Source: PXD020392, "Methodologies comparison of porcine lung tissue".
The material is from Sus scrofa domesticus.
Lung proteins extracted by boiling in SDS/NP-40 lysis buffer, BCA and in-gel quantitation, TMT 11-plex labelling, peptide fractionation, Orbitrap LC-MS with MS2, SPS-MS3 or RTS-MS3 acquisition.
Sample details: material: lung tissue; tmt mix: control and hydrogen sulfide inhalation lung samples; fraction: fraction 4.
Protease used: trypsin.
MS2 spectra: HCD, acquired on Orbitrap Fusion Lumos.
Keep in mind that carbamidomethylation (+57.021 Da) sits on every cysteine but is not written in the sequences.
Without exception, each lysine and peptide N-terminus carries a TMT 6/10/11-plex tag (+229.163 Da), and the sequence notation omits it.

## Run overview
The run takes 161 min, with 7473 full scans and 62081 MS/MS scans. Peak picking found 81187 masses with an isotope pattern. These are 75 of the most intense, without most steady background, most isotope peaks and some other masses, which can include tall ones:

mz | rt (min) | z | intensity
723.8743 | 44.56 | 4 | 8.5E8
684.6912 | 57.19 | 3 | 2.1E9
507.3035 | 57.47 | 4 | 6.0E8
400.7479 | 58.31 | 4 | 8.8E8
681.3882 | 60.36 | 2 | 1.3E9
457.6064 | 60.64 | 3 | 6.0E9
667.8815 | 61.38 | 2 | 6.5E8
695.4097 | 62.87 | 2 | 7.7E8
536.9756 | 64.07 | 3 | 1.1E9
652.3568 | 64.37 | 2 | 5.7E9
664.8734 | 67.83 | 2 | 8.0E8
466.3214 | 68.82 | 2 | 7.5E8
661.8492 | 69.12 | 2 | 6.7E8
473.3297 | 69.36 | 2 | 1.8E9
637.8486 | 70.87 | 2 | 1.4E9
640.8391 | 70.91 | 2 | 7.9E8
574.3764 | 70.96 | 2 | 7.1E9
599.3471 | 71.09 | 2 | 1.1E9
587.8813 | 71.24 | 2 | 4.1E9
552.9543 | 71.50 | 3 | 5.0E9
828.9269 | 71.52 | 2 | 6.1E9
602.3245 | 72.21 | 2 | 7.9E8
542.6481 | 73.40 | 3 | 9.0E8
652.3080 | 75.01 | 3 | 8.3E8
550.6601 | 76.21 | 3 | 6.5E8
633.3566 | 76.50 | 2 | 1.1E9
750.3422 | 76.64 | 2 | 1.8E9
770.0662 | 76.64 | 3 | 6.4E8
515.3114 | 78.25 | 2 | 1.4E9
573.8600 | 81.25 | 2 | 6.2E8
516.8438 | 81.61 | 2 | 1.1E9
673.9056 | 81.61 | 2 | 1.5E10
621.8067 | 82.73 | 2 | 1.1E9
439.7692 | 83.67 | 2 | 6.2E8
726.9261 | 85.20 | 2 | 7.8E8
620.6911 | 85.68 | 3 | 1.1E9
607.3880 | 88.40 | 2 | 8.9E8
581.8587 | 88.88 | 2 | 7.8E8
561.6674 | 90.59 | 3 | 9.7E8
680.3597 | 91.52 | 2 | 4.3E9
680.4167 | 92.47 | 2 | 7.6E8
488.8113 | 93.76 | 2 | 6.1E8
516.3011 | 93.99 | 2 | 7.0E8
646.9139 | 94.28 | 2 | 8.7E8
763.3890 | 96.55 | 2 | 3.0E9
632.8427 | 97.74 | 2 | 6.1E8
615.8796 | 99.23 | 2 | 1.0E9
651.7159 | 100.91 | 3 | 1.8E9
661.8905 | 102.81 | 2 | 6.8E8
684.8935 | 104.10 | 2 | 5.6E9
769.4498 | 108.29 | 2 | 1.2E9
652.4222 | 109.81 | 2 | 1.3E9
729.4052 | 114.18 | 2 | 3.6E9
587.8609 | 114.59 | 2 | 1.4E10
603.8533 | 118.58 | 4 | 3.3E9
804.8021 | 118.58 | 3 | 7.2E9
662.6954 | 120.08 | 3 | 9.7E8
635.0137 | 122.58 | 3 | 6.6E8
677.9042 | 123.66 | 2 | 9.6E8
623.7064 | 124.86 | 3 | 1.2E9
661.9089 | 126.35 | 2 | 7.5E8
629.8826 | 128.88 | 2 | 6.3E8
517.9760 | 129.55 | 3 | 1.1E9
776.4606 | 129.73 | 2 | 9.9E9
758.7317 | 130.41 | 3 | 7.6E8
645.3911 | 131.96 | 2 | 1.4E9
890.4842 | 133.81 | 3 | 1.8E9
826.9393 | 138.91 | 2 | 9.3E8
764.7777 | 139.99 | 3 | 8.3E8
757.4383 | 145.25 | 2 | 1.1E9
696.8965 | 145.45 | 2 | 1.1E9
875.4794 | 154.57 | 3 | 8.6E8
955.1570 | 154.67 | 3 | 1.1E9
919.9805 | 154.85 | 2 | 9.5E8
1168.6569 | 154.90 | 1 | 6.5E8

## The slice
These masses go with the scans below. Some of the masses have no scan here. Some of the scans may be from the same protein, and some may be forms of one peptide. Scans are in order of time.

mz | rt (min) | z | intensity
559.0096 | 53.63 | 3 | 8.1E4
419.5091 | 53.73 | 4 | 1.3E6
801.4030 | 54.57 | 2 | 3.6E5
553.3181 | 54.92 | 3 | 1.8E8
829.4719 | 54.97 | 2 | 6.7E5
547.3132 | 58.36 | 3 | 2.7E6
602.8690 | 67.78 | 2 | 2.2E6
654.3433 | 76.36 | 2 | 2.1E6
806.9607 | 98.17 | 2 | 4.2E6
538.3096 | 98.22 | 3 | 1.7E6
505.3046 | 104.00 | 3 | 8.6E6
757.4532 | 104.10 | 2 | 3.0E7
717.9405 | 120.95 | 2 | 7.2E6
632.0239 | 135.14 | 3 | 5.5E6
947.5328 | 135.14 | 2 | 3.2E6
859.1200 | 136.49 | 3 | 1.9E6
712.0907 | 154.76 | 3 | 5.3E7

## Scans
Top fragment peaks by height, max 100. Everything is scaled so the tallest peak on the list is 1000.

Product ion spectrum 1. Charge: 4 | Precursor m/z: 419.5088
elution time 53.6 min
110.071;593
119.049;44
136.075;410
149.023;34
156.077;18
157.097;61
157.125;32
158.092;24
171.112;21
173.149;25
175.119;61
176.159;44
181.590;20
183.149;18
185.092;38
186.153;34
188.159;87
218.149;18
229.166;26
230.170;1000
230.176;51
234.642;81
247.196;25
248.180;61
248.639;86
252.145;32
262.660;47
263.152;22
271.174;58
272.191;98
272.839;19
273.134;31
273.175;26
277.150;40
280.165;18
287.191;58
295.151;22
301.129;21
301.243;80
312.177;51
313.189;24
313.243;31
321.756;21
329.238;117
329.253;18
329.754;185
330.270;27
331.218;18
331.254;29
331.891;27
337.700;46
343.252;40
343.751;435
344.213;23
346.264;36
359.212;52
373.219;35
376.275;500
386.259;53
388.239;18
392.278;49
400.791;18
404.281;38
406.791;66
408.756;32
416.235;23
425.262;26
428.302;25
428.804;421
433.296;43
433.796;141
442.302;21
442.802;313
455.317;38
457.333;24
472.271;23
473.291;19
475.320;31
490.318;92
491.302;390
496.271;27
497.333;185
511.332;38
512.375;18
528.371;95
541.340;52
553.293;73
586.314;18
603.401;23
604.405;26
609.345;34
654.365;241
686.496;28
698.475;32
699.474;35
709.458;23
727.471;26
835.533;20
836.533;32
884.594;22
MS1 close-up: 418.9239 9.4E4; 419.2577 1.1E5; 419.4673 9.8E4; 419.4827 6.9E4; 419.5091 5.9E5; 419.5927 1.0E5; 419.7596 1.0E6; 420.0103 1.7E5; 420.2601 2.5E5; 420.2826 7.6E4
Best hit: VKPTHYDK
Conf.: 99%
Matched peaks:
| m/z | ion |
|---|---|
| 110.071 | imm H |
| 136.075 | imm Y |
| 230.170 | intact tag |
| 273.134 | HY-CO internal |
| 301.129 | HY internal |
| 301.243 | a1 |
| 329.238 | b1 |
| 343.751 | b2++ |
| 376.275 | y1 |
| 392.278 | b3++ |
| 433.796 | b4-H2O++ |
| 442.802 | b4++ |
| 455.317 | KP internal |
| 473.291 | y2-H2O |
| 491.302 | y2 |
| 511.332 | b5++ |
| 654.365 | y3 |
| 686.496 | b2 |
| 884.594 | b4 |

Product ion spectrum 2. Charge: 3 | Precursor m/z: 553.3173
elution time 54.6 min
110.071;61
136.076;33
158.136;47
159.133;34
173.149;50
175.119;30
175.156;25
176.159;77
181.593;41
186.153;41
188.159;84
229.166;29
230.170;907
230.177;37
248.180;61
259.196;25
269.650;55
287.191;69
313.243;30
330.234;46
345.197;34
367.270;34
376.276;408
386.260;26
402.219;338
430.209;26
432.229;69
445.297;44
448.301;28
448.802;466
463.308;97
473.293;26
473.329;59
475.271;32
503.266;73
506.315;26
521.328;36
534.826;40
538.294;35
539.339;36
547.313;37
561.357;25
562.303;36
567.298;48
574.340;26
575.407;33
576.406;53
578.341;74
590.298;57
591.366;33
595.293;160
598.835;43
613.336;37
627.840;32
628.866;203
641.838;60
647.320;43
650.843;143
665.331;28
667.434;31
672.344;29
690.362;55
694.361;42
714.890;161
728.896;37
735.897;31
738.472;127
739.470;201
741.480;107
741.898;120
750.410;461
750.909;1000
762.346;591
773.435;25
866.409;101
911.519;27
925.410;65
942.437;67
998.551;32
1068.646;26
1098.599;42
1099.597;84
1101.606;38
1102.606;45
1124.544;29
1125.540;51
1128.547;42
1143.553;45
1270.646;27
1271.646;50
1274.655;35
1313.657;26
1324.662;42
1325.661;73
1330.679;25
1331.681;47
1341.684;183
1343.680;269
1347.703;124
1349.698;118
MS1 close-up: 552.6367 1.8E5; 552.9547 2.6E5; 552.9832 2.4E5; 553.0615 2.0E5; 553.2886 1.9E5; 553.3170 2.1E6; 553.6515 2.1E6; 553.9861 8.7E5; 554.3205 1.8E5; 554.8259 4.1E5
Best hit: GDTSGDYKK
Conf.: 99%
Matched peaks:
| m/z | ion |
|---|---|
| 136.076 | imm Y |
| 230.170 | intact tag |
| 259.196 | a1 |
| 287.191 | b1 |
| 367.270 | y2++ |
| 376.276 | y1 |
| 402.219 | b2 |
| 448.802 | y3++ |
| 475.271 | a3 |
| 503.266 | b3 |
| 506.315 | y4++ |
| 534.826 | y5++ |
| 547.313 | parent-H2O+++ |
| 562.303 | a4 |
| 578.341 | y6++ |
| 590.298 | b4 |
| 628.866 | y7++ |
| 641.838 | b8++ |
| 647.320 | b5 |
| 762.346 | b6 |
| 925.410 | b7 |
| 1068.646 | y5 |

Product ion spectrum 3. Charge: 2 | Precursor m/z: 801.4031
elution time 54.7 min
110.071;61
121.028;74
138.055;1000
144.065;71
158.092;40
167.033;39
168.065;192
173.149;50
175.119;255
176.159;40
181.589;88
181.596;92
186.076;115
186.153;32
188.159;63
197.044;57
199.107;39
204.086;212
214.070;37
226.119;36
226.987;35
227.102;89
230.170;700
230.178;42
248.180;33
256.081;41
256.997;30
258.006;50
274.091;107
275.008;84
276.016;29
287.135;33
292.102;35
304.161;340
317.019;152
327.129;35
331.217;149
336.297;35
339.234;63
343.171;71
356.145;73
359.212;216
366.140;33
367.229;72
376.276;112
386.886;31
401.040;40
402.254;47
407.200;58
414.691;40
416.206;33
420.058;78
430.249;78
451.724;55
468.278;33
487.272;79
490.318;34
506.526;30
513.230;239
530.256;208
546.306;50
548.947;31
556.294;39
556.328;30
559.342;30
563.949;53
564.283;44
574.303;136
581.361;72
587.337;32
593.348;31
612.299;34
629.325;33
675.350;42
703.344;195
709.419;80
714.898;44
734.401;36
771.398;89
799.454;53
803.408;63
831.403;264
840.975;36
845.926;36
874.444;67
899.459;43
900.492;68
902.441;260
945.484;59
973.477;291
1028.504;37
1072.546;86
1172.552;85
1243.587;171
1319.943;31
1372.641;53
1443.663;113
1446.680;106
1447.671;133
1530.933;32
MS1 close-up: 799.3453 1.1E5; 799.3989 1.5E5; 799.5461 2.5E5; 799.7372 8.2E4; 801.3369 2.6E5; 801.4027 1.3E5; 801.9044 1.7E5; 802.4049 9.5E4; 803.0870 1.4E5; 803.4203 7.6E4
Best hit: EAGSEQAAVPEER
Conf.: 99%
Matched peaks:
| m/z | ion |
|---|---|
| 158.092 | y1-NH3 |
| 175.119 | y1 |
| 230.170 | intact tag |
| 287.135 | y2-NH3 |
| 304.161 | y2 |
| 331.217 | a1 |
| 356.145 | PEE internal |
| 359.212 | b1 |
| 402.254 | a2 |
| 430.249 | b2 |
| 487.272 | b3 |
| 513.230 | y4-NH3 |
| 530.256 | y4 |
| 546.306 | a4 |
| 556.294 | b4-H2O |
| 574.303 | b4 |
| 612.299 | y5-NH3 |
| 629.325 | y5 |
| 675.350 | a5 |
| 703.344 | b5 |
| 771.398 | y7 |
| 803.408 | a6 |
| 831.403 | b6 |
| 874.444 | a7 |
| 899.459 | y8 |
| 902.441 | b7 |
| 945.484 | a8 |
| 973.477 | b8 |
| 1028.504 | y9 |
| 1072.546 | b9 |
| 1172.552 | y11 |
| 1243.587 | y12 |

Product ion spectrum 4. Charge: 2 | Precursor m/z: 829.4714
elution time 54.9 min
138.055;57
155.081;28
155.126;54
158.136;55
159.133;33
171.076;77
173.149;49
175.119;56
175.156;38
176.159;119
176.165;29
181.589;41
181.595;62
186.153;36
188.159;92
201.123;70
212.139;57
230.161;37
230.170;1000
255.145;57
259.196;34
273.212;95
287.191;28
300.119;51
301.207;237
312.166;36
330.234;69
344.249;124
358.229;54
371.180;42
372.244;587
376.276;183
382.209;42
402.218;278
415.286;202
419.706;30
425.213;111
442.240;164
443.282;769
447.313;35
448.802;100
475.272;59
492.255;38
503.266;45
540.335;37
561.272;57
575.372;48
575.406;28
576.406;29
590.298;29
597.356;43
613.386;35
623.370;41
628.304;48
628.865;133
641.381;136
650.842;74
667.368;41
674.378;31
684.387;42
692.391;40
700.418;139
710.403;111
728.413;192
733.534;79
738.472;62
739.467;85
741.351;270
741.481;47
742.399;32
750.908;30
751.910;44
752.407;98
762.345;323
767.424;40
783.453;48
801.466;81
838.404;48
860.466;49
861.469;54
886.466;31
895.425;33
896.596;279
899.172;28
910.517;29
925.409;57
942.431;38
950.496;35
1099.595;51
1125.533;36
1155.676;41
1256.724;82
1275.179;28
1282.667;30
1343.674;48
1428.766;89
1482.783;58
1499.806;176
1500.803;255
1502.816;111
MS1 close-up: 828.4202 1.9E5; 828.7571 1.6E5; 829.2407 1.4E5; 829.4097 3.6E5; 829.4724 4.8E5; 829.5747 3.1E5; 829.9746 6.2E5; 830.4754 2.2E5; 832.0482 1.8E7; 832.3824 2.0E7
The same neutral mass as scan 2, in a different charge state and at about the same time. Shared peaks include scan 2's b1, b2, b3, b4, b6, b7, y1 and y7++.
Best hit: GDTSGDYKK
Conf.: 99%
Matched peaks:
| m/z | ion |
|---|---|
| 230.170 | intact tag |
| 259.196 | a1 |
| 287.191 | b1 |
| 376.276 | y1 |
| 402.218 | b2 |
| 475.272 | a3 |
| 503.266 | b3 |
| 590.298 | b4 |
| 628.865 | y7++ |
| 733.534 | y2 |
| 762.345 | b6 |
| 896.596 | y3 |
| 925.409 | b7 |
| 1155.676 | y6 |
| 1256.724 | y7 |
| 1282.667 | b8 |

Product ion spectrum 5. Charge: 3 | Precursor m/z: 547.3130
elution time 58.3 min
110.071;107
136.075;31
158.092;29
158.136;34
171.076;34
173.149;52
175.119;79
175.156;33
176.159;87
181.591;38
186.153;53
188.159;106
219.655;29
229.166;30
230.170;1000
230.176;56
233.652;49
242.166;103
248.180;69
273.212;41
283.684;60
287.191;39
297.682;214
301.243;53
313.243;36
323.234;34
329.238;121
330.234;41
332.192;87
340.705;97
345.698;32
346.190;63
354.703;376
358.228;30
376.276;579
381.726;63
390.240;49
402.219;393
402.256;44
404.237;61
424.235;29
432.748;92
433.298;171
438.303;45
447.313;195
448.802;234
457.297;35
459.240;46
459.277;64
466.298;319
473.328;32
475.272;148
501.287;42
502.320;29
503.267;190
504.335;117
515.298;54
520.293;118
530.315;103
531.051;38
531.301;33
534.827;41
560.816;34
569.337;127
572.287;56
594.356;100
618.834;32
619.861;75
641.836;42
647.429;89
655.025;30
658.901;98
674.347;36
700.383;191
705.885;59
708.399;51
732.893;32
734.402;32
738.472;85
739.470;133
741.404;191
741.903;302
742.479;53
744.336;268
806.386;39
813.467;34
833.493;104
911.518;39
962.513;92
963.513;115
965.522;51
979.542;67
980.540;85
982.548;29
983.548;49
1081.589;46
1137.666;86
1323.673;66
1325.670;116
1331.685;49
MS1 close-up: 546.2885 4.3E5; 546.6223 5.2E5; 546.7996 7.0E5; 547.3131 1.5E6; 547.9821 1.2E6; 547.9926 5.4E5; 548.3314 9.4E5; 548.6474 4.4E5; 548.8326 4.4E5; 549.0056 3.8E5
Against scan 4, this peptide measures about 18.01 Da lighter. Shared peaks include scan 4's b1, b2, b3 and y1. Moved by the same mass, divided by the ion's charge: scan 4's b4 to 572.287, b6 to 744.336, y6 to 1137.666, y7++ to 619.861.
Best hit: GDTS(-18.01)GDYKK
Conf.: 85%
Next best: GDTSGD(-18.01)YKK - 5%
Too few site-determining ions to place the modification firmly.
Matched peaks (first sequence):
| m/z | ion |
|---|---|
| 136.075 | imm Y |
| 230.170 | intact tag |
| 287.191 | b1 |
| 376.276 | y1 |
| 402.219 | b2 |
| 448.802 | y3++ |
| 475.272 | a3 |
| 503.267 | b3 |
| 534.827 | y5++ |
| 569.337 | y6++ |
| 572.287 | b4 |
| 619.861 | y7++ |
| 744.336 | b6 |
| 1137.666 | y6 |

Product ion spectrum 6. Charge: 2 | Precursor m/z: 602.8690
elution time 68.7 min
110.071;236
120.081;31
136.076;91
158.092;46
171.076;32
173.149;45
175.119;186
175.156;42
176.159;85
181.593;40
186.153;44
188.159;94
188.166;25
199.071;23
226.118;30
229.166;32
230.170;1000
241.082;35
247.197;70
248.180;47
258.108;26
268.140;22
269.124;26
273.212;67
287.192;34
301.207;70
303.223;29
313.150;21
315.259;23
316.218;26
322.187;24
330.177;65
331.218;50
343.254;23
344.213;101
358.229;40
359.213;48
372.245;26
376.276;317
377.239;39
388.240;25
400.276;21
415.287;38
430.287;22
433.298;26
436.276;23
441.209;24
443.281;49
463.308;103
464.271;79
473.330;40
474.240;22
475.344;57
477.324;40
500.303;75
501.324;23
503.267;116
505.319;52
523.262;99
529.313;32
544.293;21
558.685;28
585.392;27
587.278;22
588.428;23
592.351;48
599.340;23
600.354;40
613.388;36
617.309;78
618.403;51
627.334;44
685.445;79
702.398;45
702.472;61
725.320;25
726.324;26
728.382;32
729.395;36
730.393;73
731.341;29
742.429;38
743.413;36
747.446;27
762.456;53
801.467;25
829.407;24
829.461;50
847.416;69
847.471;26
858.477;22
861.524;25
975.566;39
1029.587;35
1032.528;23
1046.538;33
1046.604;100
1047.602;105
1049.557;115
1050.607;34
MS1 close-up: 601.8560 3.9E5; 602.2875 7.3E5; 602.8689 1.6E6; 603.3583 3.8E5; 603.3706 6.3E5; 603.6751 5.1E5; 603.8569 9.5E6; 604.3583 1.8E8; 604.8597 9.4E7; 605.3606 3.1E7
Best hit: NVGIESK
Conf.: 65%
Next best: ASDNLVK - 15%
The evidence is split between these peptides.
Matched peaks (first sequence):
| m/z | ion |
|---|---|
| 230.170 | intact tag |
| 316.218 | a1 |
| 344.213 | b1 |
| 376.276 | y1 |
| 415.287 | a2 |
| 443.281 | b2 |
| 463.308 | y2 |
| 500.303 | b3 |
| 585.392 | a4 |
| 592.351 | y3 |
| 613.388 | b4 |
| 742.429 | b5 |
| 762.456 | y5 |
| 801.467 | a6 |
| 829.461 | b6 |
| 861.524 | y6 |
Probably co-isolated: FSYTSQHSDYGQR [z=3] - y1 175.119, b2 464.271, y4 523.262, b3 627.334, y6 725.320, b4 728.382

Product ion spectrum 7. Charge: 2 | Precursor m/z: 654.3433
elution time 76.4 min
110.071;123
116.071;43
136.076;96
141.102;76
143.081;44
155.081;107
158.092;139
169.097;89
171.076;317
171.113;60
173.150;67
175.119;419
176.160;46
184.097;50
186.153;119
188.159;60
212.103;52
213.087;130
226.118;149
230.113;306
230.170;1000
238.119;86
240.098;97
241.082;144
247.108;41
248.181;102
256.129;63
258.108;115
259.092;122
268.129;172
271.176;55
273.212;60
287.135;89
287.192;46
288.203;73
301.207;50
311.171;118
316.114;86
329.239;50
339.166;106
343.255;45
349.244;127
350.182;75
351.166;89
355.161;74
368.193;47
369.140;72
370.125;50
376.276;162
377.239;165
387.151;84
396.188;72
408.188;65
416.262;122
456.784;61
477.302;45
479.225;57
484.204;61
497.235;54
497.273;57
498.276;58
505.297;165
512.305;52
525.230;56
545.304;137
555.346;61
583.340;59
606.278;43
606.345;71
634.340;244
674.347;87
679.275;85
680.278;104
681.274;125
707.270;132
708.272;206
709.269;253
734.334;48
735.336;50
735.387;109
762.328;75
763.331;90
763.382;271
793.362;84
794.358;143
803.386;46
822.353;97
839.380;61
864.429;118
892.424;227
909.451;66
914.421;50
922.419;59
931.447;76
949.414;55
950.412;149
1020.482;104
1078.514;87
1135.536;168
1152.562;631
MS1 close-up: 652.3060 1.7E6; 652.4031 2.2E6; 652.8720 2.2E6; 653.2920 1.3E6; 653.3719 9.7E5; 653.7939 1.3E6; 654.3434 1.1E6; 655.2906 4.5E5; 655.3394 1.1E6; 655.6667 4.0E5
Best hit: FQEEEQIR
Conf.: 99%
Matched peaks:
| m/z | ion |
|---|---|
| 158.092 | y1-NH3 |
| 175.119 | y1 |
| 230.170 | intact tag |
| 271.176 | y2-NH3 |
| 288.203 | y2 |
| 349.244 | a1 |
| 369.140 | QEE-H2O internal |
| 377.239 | b1 |
| 387.151 | QEE internal |
| 416.262 | y3 |
| 477.302 | a2 |
| 505.297 | b2 |
| 545.304 | y4 |
| 606.345 | a3 |
| 634.340 | b3 |
| 674.347 | y5 |
| 735.387 | a4 |
| 763.382 | b4 |
| 803.386 | y6 |
| 864.429 | a5 |
| 892.424 | b5 |
| 914.421 | y7-NH3 |
| 931.447 | y7 |
| 1020.482 | b6 |

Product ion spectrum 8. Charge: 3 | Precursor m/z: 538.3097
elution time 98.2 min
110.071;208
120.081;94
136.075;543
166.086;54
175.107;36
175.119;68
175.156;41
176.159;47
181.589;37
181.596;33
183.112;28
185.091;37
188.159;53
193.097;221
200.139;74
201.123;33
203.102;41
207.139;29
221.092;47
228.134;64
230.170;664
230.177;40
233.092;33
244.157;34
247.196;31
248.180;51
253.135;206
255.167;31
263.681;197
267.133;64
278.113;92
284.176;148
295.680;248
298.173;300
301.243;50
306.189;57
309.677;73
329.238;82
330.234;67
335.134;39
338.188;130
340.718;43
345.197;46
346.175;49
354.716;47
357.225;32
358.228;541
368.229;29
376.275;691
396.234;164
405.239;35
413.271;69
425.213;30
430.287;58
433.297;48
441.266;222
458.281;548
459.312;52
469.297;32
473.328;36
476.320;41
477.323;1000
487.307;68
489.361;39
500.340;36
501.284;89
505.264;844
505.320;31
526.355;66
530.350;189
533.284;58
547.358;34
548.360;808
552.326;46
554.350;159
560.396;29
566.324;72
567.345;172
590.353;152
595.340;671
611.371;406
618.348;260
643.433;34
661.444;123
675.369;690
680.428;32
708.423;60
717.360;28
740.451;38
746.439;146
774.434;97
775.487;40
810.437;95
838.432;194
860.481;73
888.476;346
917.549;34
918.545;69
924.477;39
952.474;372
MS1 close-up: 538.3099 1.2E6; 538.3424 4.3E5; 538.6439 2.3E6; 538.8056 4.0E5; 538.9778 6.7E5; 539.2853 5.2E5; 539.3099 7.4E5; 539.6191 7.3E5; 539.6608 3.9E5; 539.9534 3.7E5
Best hit: QM(+15.99)IGYNLATK
Conf.: 99%
Matched peaks:
| m/z | ion |
|---|---|
| 136.075 | imm Y |
| 193.097 | GY-CO internal |
| 200.139 | NL-CO internal |
| 221.092 | GY internal |
| 228.134 | NL internal |
| 230.170 | intact tag |
| 278.113 | YN internal |
| 330.234 | a1 |
| 335.134 | GYN internal |
| 358.228 | b1 |
| 376.275 | y1 |
| 441.266 | b2-CH4SO |
| 459.312 | y2-H2O |
| 477.323 | y2 |
| 505.264 | b2 |
| 530.350 | y3-H2O |
| 548.360 | y3 |
| 554.350 | b3-CH4SO |
| 590.353 | a3 |
| 611.371 | b4-CH4SO |
| 618.348 | b3 |
| 643.433 | y4-H2O |
| 661.444 | y4 |
| 675.369 | b4 |
| 774.434 | b5-CH4SO |
| 775.487 | y5 |
| 810.437 | a5 |
| 838.432 | b5 |
| 888.476 | b6-CH4SO |
| 924.477 | a6 |
| 952.474 | b6 |

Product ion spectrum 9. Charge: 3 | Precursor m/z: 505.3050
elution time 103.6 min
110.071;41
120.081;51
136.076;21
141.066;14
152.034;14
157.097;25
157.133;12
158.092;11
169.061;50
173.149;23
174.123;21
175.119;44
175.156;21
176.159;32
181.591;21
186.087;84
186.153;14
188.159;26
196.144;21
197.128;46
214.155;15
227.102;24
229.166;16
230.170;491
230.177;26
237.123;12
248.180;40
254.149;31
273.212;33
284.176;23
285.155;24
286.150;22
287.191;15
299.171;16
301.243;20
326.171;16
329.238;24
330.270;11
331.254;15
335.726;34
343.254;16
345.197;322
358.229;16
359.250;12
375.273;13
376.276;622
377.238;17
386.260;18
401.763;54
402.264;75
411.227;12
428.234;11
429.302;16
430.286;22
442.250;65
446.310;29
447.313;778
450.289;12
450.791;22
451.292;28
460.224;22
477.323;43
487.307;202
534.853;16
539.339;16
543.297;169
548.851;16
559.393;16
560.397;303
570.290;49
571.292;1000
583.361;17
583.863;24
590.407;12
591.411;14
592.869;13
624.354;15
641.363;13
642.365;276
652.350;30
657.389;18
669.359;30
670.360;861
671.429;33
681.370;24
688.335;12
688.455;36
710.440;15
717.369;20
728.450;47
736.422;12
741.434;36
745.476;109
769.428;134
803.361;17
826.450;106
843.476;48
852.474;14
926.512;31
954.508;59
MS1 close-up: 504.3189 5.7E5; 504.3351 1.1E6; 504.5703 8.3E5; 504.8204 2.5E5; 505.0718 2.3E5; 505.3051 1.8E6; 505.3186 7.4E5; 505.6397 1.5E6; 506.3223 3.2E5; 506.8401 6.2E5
Best hit: DPEVVGQLAK
Conf.: 99%
Matched peaks:
| m/z | ion |
|---|---|
| 157.097 | VG internal |
| 158.092 | GQ-CO internal |
| 186.087 | GQ internal |
| 227.102 | PE internal |
| 230.170 | intact tag |
| 285.155 | VGQ internal |
| 299.171 | GQL internal |
| 326.171 | PEV internal |
| 345.197 | b1 |
| 359.250 | y1-NH3 |
| 376.276 | y1 |
| 429.302 | y2-H2O |
| 430.286 | y2-NH3 |
| 442.250 | b2 |
| 447.313 | y2 |
| 543.297 | a3 |
| 560.397 | y3 |
| 571.292 | b3 |
| 642.365 | a4 |
| 652.350 | b4-H2O |
| 670.360 | b4 |
| 671.429 | y4-NH3 |
| 688.455 | y4 |
| 728.450 | y5-NH3 |
| 741.434 | a5 |
| 745.476 | y5 |
| 769.428 | b5 |
| 826.450 | b6 |
| 926.512 | a7 |
| 954.508 | b7 |

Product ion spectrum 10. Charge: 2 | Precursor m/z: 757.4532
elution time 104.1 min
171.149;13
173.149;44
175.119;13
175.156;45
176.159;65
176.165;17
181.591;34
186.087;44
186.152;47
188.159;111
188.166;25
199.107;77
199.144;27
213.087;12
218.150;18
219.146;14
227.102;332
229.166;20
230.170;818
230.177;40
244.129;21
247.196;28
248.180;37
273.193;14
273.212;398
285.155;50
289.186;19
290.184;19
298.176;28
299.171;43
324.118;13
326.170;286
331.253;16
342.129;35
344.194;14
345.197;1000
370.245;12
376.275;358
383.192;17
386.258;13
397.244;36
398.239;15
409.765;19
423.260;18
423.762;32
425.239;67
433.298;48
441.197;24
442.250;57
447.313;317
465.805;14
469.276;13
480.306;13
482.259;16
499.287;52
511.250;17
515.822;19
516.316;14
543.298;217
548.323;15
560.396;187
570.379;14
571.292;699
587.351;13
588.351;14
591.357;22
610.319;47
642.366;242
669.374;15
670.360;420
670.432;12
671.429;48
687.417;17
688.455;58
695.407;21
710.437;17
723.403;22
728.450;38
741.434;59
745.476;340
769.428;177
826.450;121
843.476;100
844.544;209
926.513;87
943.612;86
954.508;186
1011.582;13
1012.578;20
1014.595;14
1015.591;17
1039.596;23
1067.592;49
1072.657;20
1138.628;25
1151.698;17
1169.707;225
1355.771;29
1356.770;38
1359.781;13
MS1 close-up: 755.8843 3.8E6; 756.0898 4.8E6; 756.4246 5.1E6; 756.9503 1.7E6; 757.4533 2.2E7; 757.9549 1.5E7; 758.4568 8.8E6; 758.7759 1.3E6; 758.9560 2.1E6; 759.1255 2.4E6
The same neutral mass as scan 9, at another charge. Shared peaks include that scan's b5, b6, b7, y1, y2, y3, y4 and y5.
Best hit: DPEVVGQLAK
Conf.: 99%
Matched peaks:
| m/z | ion |
|---|---|
| 171.149 | VV-CO internal |
| 186.087 | GQ internal |
| 199.107 | PE-CO internal |
| 199.144 | VV internal |
| 227.102 | PE internal |
| 230.170 | intact tag |
| 285.155 | VGQ internal |
| 299.171 | GQL internal |
| 326.170 | PEV internal |
| 345.197 | b1 |
| 376.275 | y1 |
| 398.239 | VGQL internal |
| 425.239 | PEVV internal |
| 442.250 | b2 |
| 447.313 | y2 |
| 482.259 | PEVVG internal |
| 543.298 | a3 |
| 560.396 | y3 |
| 571.292 | b3 |
| 610.319 | PEVVGQ internal |
| 642.366 | a4 |
| 670.360 | b4 |
| 671.429 | y4-NH3 |
| 688.455 | y4 |
| 728.450 | y5-NH3 |
| 741.434 | a5 |
| 745.476 | y5 |
| 769.428 | b5 |
| 826.450 | b6 |
| 844.544 | y6 |
| 926.513 | a7 |
| 943.612 | y7 |
| 954.508 | b7 |
| 1039.596 | a8 |
| 1067.592 | b8 |
| 1072.657 | y8 |
| 1138.628 | b9 |
| 1151.698 | y9-H2O |
| 1169.707 | y9 |

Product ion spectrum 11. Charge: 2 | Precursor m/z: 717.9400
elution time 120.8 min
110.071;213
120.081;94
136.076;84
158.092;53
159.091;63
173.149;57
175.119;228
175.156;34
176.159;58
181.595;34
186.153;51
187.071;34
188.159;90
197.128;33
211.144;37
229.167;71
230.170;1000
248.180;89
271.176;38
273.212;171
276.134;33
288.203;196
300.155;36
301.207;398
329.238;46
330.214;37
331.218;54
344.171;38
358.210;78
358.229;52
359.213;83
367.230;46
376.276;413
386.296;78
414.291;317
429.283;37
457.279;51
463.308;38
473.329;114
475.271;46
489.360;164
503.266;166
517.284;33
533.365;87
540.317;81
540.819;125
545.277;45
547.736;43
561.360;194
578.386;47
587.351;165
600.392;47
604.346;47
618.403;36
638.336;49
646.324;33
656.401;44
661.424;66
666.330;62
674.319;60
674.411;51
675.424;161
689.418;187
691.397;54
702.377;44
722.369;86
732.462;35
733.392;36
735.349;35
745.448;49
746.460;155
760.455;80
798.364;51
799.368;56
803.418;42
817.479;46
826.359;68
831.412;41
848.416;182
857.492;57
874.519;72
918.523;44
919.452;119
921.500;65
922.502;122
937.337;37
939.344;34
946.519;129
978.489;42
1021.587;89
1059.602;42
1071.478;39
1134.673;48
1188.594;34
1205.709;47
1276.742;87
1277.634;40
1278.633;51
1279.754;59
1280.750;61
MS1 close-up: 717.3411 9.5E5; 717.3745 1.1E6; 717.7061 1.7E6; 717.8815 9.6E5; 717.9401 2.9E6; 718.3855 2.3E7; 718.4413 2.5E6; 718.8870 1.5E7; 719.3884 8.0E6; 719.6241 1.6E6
Best hit: ALFQAGELK
Conf.: 99%
Matched peaks:
| m/z | ion |
|---|---|
| 120.081 | imm F |
| 230.170 | intact tag |
| 273.212 | a1 |
| 300.155 | GEL internal |
| 301.207 | b1 |
| 376.276 | y1 |
| 386.296 | a2 |
| 414.291 | b2 |
| 489.360 | y2 |
| 533.365 | a3 |
| 561.360 | b3 |
| 600.392 | y3-H2O |
| 618.403 | y3 |
| 661.424 | a4 |
| 675.424 | y4 |
| 689.418 | b4 |
| 732.462 | a5 |
| 746.460 | y5 |
| 760.455 | b5 |
| 817.479 | b6 |
| 857.492 | y6-NH3 |
| 874.519 | y6 |
| 918.523 | a7 |
| 946.519 | b7 |
| 1021.587 | y7 |
| 1059.602 | b8 |
| 1134.673 | y8 |

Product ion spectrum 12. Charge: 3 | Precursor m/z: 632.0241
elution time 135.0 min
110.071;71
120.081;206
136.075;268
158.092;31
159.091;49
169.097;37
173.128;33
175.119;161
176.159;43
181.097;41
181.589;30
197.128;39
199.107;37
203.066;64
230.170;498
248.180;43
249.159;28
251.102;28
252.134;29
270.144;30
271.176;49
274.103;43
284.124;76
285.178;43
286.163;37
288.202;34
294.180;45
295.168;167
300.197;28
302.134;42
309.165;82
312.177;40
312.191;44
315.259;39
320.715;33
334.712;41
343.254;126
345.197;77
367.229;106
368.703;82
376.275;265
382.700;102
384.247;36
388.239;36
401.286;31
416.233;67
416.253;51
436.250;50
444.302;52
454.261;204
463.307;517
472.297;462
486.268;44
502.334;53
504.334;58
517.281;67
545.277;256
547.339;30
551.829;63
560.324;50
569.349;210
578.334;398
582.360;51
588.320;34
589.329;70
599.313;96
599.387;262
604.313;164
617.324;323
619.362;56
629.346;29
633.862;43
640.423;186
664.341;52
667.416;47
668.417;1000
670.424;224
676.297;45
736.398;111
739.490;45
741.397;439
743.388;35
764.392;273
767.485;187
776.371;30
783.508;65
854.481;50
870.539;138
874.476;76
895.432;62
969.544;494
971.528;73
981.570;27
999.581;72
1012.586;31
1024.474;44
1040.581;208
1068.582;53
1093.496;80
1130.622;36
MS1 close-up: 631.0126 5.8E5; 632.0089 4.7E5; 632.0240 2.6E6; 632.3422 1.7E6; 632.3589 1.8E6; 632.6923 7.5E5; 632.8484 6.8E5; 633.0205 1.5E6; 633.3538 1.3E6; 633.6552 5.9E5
Best hit: LEPVVSDAIYDSK
Conf.: 99%
Matched peaks:
| m/z | ion |
|---|---|
| 136.075 | imm Y |
| 197.128 | PV internal |
| 203.066 | SD internal |
| 230.170 | intact tag |
| 274.103 | SDA internal |
| 284.124 | VSD-H2O internal |
| 302.134 | VSD internal |
| 315.259 | a1 |
| 343.254 | b1 |
| 376.275 | y1 |
| 444.302 | a2 |
| 454.261 | y6-H2O++ |
| 463.307 | y2 |
| 472.297 | b2 |
| 560.324 | y3-H2O |
| 569.349 | b3 |
| 578.334 | y3 |
| 640.423 | a4 |
| 668.417 | b4 |
| 739.490 | a5 |
| 741.397 | y4 |
| 767.485 | b5 |
| 854.481 | y5 |
| 969.544 | b7 |
| 1012.586 | a8 |
| 1040.581 | b8 |

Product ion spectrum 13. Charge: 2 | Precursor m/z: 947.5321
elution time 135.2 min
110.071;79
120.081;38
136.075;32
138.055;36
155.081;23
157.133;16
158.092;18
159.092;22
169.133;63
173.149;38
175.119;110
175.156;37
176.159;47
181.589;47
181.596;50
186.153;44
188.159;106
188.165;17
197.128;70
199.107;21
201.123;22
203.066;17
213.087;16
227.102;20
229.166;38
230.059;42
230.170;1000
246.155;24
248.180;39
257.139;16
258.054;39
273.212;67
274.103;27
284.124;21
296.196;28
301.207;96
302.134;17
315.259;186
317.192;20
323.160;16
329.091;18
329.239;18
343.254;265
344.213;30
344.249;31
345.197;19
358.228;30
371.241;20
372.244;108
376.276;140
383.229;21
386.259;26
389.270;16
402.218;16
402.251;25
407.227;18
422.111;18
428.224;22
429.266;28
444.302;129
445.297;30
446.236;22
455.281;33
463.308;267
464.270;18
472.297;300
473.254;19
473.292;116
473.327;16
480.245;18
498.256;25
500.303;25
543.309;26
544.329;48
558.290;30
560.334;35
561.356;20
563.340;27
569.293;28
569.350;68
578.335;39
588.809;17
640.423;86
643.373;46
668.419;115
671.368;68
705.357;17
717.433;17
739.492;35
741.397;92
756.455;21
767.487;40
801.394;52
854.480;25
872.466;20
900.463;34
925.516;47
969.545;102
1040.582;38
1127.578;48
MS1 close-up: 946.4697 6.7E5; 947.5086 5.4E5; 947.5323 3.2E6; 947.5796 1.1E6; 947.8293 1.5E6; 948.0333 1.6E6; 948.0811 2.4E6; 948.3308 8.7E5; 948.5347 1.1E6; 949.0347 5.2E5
Same neutral mass as scan 12, at another charge and at about the same time. Shared peaks include that scan's b5, b7, b8, y1, y2, y3, y4 and y5.
Best hit: LEPVVSDAIYDSK
Conf.: 99%
Matched peaks:
| m/z | ion |
|---|---|
| 136.075 | imm Y |
| 230.170 | intact tag |
| 274.103 | SDA internal |
| 284.124 | VSD-H2O internal |
| 296.196 | PVV internal |
| 302.134 | VSD internal |
| 315.259 | a1 |
| 343.254 | b1 |
| 376.276 | y1 |
| 383.229 | PVVS internal |
| 444.302 | a2 |
| 445.297 | y2-H2O |
| 463.308 | y2 |
| 472.297 | b2 |
| 498.256 | PVVSD internal |
| 569.293 | PVVSDA internal |
| 569.350 | b3 |
| 578.335 | y3 |
| 640.423 | a4 |
| 668.419 | b4 |
| 739.492 | a5 |
| 741.397 | y4 |
| 767.487 | b5 |
| 854.480 | y5 |
| 925.516 | y6 |
| 969.545 | b7 |
| 1040.582 | b8 |
| 1127.578 | y8 |

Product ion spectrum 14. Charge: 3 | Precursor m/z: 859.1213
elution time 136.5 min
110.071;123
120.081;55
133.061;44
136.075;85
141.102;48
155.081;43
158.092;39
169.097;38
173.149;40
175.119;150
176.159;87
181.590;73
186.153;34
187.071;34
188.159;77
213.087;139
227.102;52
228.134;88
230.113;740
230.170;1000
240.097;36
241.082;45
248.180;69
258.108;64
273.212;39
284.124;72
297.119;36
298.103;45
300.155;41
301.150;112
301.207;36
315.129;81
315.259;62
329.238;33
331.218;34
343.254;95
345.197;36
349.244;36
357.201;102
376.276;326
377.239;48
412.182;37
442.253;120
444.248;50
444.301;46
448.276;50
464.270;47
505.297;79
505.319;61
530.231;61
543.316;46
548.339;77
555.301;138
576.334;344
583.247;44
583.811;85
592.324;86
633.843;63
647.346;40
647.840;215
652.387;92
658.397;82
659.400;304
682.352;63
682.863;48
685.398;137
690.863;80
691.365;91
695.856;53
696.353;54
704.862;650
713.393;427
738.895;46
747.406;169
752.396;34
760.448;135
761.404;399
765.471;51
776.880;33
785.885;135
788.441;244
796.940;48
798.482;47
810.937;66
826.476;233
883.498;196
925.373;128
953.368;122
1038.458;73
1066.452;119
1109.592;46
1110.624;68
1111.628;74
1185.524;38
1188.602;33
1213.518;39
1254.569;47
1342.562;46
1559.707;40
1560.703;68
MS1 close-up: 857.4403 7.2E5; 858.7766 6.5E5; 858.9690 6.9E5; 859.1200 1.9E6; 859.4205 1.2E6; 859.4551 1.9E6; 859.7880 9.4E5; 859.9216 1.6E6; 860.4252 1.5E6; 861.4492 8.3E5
Best hit: FAGAHLGPEGQNLVQEGLVQAPN
Conf.: 99%
Matched peaks:
| m/z | ion |
|---|---|
| 110.071 | imm H |
| 120.081 | imm F |
| 133.061 | y1 |
| 141.102 | AP-CO internal |
| 155.081 | GP internal |
| 169.097 | AP internal |
| 187.071 | EG internal |
| 213.087 | y2-NH3 |
| 227.102 | PE internal |
| 228.134 | NL internal |
| 230.113 | y2 |
| 230.170 | intact tag |
| 240.097 | QE-H2O internal |
| 258.108 | QE internal |
| 284.124 | y3-NH3 |
| 297.119 | EGQ-H2O internal |
| 300.155 | EGL internal |
| 301.150 | y3 |
| 315.129 | EGQ internal |
| 349.244 | a1 |
| 357.201 | b5++ |
| 377.239 | b1 |
| 412.182 | y4-NH3 |
| 442.253 | b7++ |
| 448.276 | b2 |
| 505.297 | b3 |
| 548.339 | a4 |
| 555.301 | b9++ |
| 576.334 | b4 |
| 583.811 | b10++ |
| 647.840 | b11++ |
| 685.398 | a5 |
| 695.856 | b12-H2O++ |
| 696.353 | b12-NH3++ |
| 704.862 | b12++ |
| 713.393 | b5 |
| 752.396 | b13-H2O++ |
| 761.404 | b13++ |
| 798.482 | a6 |
| 810.937 | b14++ |
| 826.476 | b6 |
| 883.498 | b7 |
| 1109.592 | b9 |

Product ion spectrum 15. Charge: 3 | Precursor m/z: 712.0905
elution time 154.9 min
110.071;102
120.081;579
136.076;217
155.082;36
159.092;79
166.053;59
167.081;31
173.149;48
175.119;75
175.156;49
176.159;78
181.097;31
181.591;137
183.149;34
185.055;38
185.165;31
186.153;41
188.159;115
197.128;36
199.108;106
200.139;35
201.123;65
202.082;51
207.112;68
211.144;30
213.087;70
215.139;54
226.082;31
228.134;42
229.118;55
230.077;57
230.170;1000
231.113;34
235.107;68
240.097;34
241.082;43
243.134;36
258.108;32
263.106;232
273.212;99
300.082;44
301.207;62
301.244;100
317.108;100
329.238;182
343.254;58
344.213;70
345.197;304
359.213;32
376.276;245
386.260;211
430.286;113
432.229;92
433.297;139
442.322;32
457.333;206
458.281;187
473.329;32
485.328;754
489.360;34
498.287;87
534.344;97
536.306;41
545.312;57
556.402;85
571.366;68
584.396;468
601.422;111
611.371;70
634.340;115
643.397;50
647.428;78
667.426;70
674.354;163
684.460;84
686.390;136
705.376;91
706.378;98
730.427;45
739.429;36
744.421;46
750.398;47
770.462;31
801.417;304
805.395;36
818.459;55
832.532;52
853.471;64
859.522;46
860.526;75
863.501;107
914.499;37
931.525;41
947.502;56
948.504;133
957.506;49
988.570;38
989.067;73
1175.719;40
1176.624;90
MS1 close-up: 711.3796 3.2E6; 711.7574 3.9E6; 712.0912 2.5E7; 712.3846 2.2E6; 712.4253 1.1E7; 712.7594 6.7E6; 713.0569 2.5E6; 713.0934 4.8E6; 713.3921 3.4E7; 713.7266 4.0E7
Best hit: DLLDDLKSELTGK
Conf.: 99%
Matched peaks:
| m/z | ion |
|---|---|
| 230.170 | intact tag |
| 345.197 | b1 |
| 376.276 | y1 |
| 430.286 | a2 |
| 433.297 | y2 |
| 458.281 | b2 |
| 534.344 | y3 |
| 571.366 | b3 |
| 647.428 | y4 |
| 667.426 | y8++ |
| 686.390 | b4 |
| 744.421 | b9++ |
| 801.417 | b5 |
| 863.501 | y6 |
| 914.499 | b6 |

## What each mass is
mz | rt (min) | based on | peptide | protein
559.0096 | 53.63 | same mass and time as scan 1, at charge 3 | VKPTHYDK | DUS3L
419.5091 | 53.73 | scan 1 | VKPTHYDK | DUS3L
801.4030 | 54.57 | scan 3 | EAGSEQAAVPEER | Thioredoxin-related transmembrane protein 4 (A0A480Y427)
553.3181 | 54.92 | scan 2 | GDTSGDYKK | Annexin (A0A8D0ZKN2)
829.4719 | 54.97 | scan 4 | GDTSGDYKK | Annexin (A0A8D0ZKN2)
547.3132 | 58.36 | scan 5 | GDTS(-18.01)GDYKK (site uncertain) | Annexin (A0A8D0ZKN2)
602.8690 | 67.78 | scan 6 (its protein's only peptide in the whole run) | NVGIESK (uncertain) | Sentrin-specific protease 6 (A0A8D1CQ24), if the peptide is right (rests on one peptide)
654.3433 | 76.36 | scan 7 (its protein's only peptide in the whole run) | FQEEEQIR | TCHH (rests on one peptide)
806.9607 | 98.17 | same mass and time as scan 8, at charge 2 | QM(+15.99)IGYNLATK | SUCLG2
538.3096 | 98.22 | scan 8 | QM(+15.99)IGYNLATK | SUCLG2
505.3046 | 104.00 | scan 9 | DPEVVGQLAK | SUCLG2
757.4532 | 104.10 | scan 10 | DPEVVGQLAK | SUCLG2
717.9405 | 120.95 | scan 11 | ALFQAGELK | Annexin (A0A8D0ZKN2)
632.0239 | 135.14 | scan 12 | LEPVVSDAIYDSK | Nuclear factor NF-kappa-B p105 subunit (A0A480ERI8)
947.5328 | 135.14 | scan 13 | LEPVVSDAIYDSK | Nuclear factor NF-kappa-B p105 subunit (A0A480ERI8)
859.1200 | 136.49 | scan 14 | FAGAHLGPEGQNLVQEGLVQAPN | DUS3L
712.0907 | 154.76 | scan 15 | DLLDDLKSELTGK | Annexin (A0A8D0ZKN2)

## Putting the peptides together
- Scans 1 and 14: 2 peptides of tRNA-dihydrouridine(47) synthase [NAD(P)(+)] (DUS3L, A0A0B8S091). These scans cover residues 116-123 and 182-204 of its 652 residues.
- Scans 2, 4, 5, 11 and 15: 3 peptides of Annexin (A0A8D0ZKN2). These scans cover residues 64-76, 178-186 and 302-310 of its 321 residues.
- Scans 8, 9 and 10: 2 peptides of Succinate--CoA ligase [GDP-forming] subunit beta, mitochondrial (SUCLG2, P53590). These scans cover residues 110-129 of its 433 residues.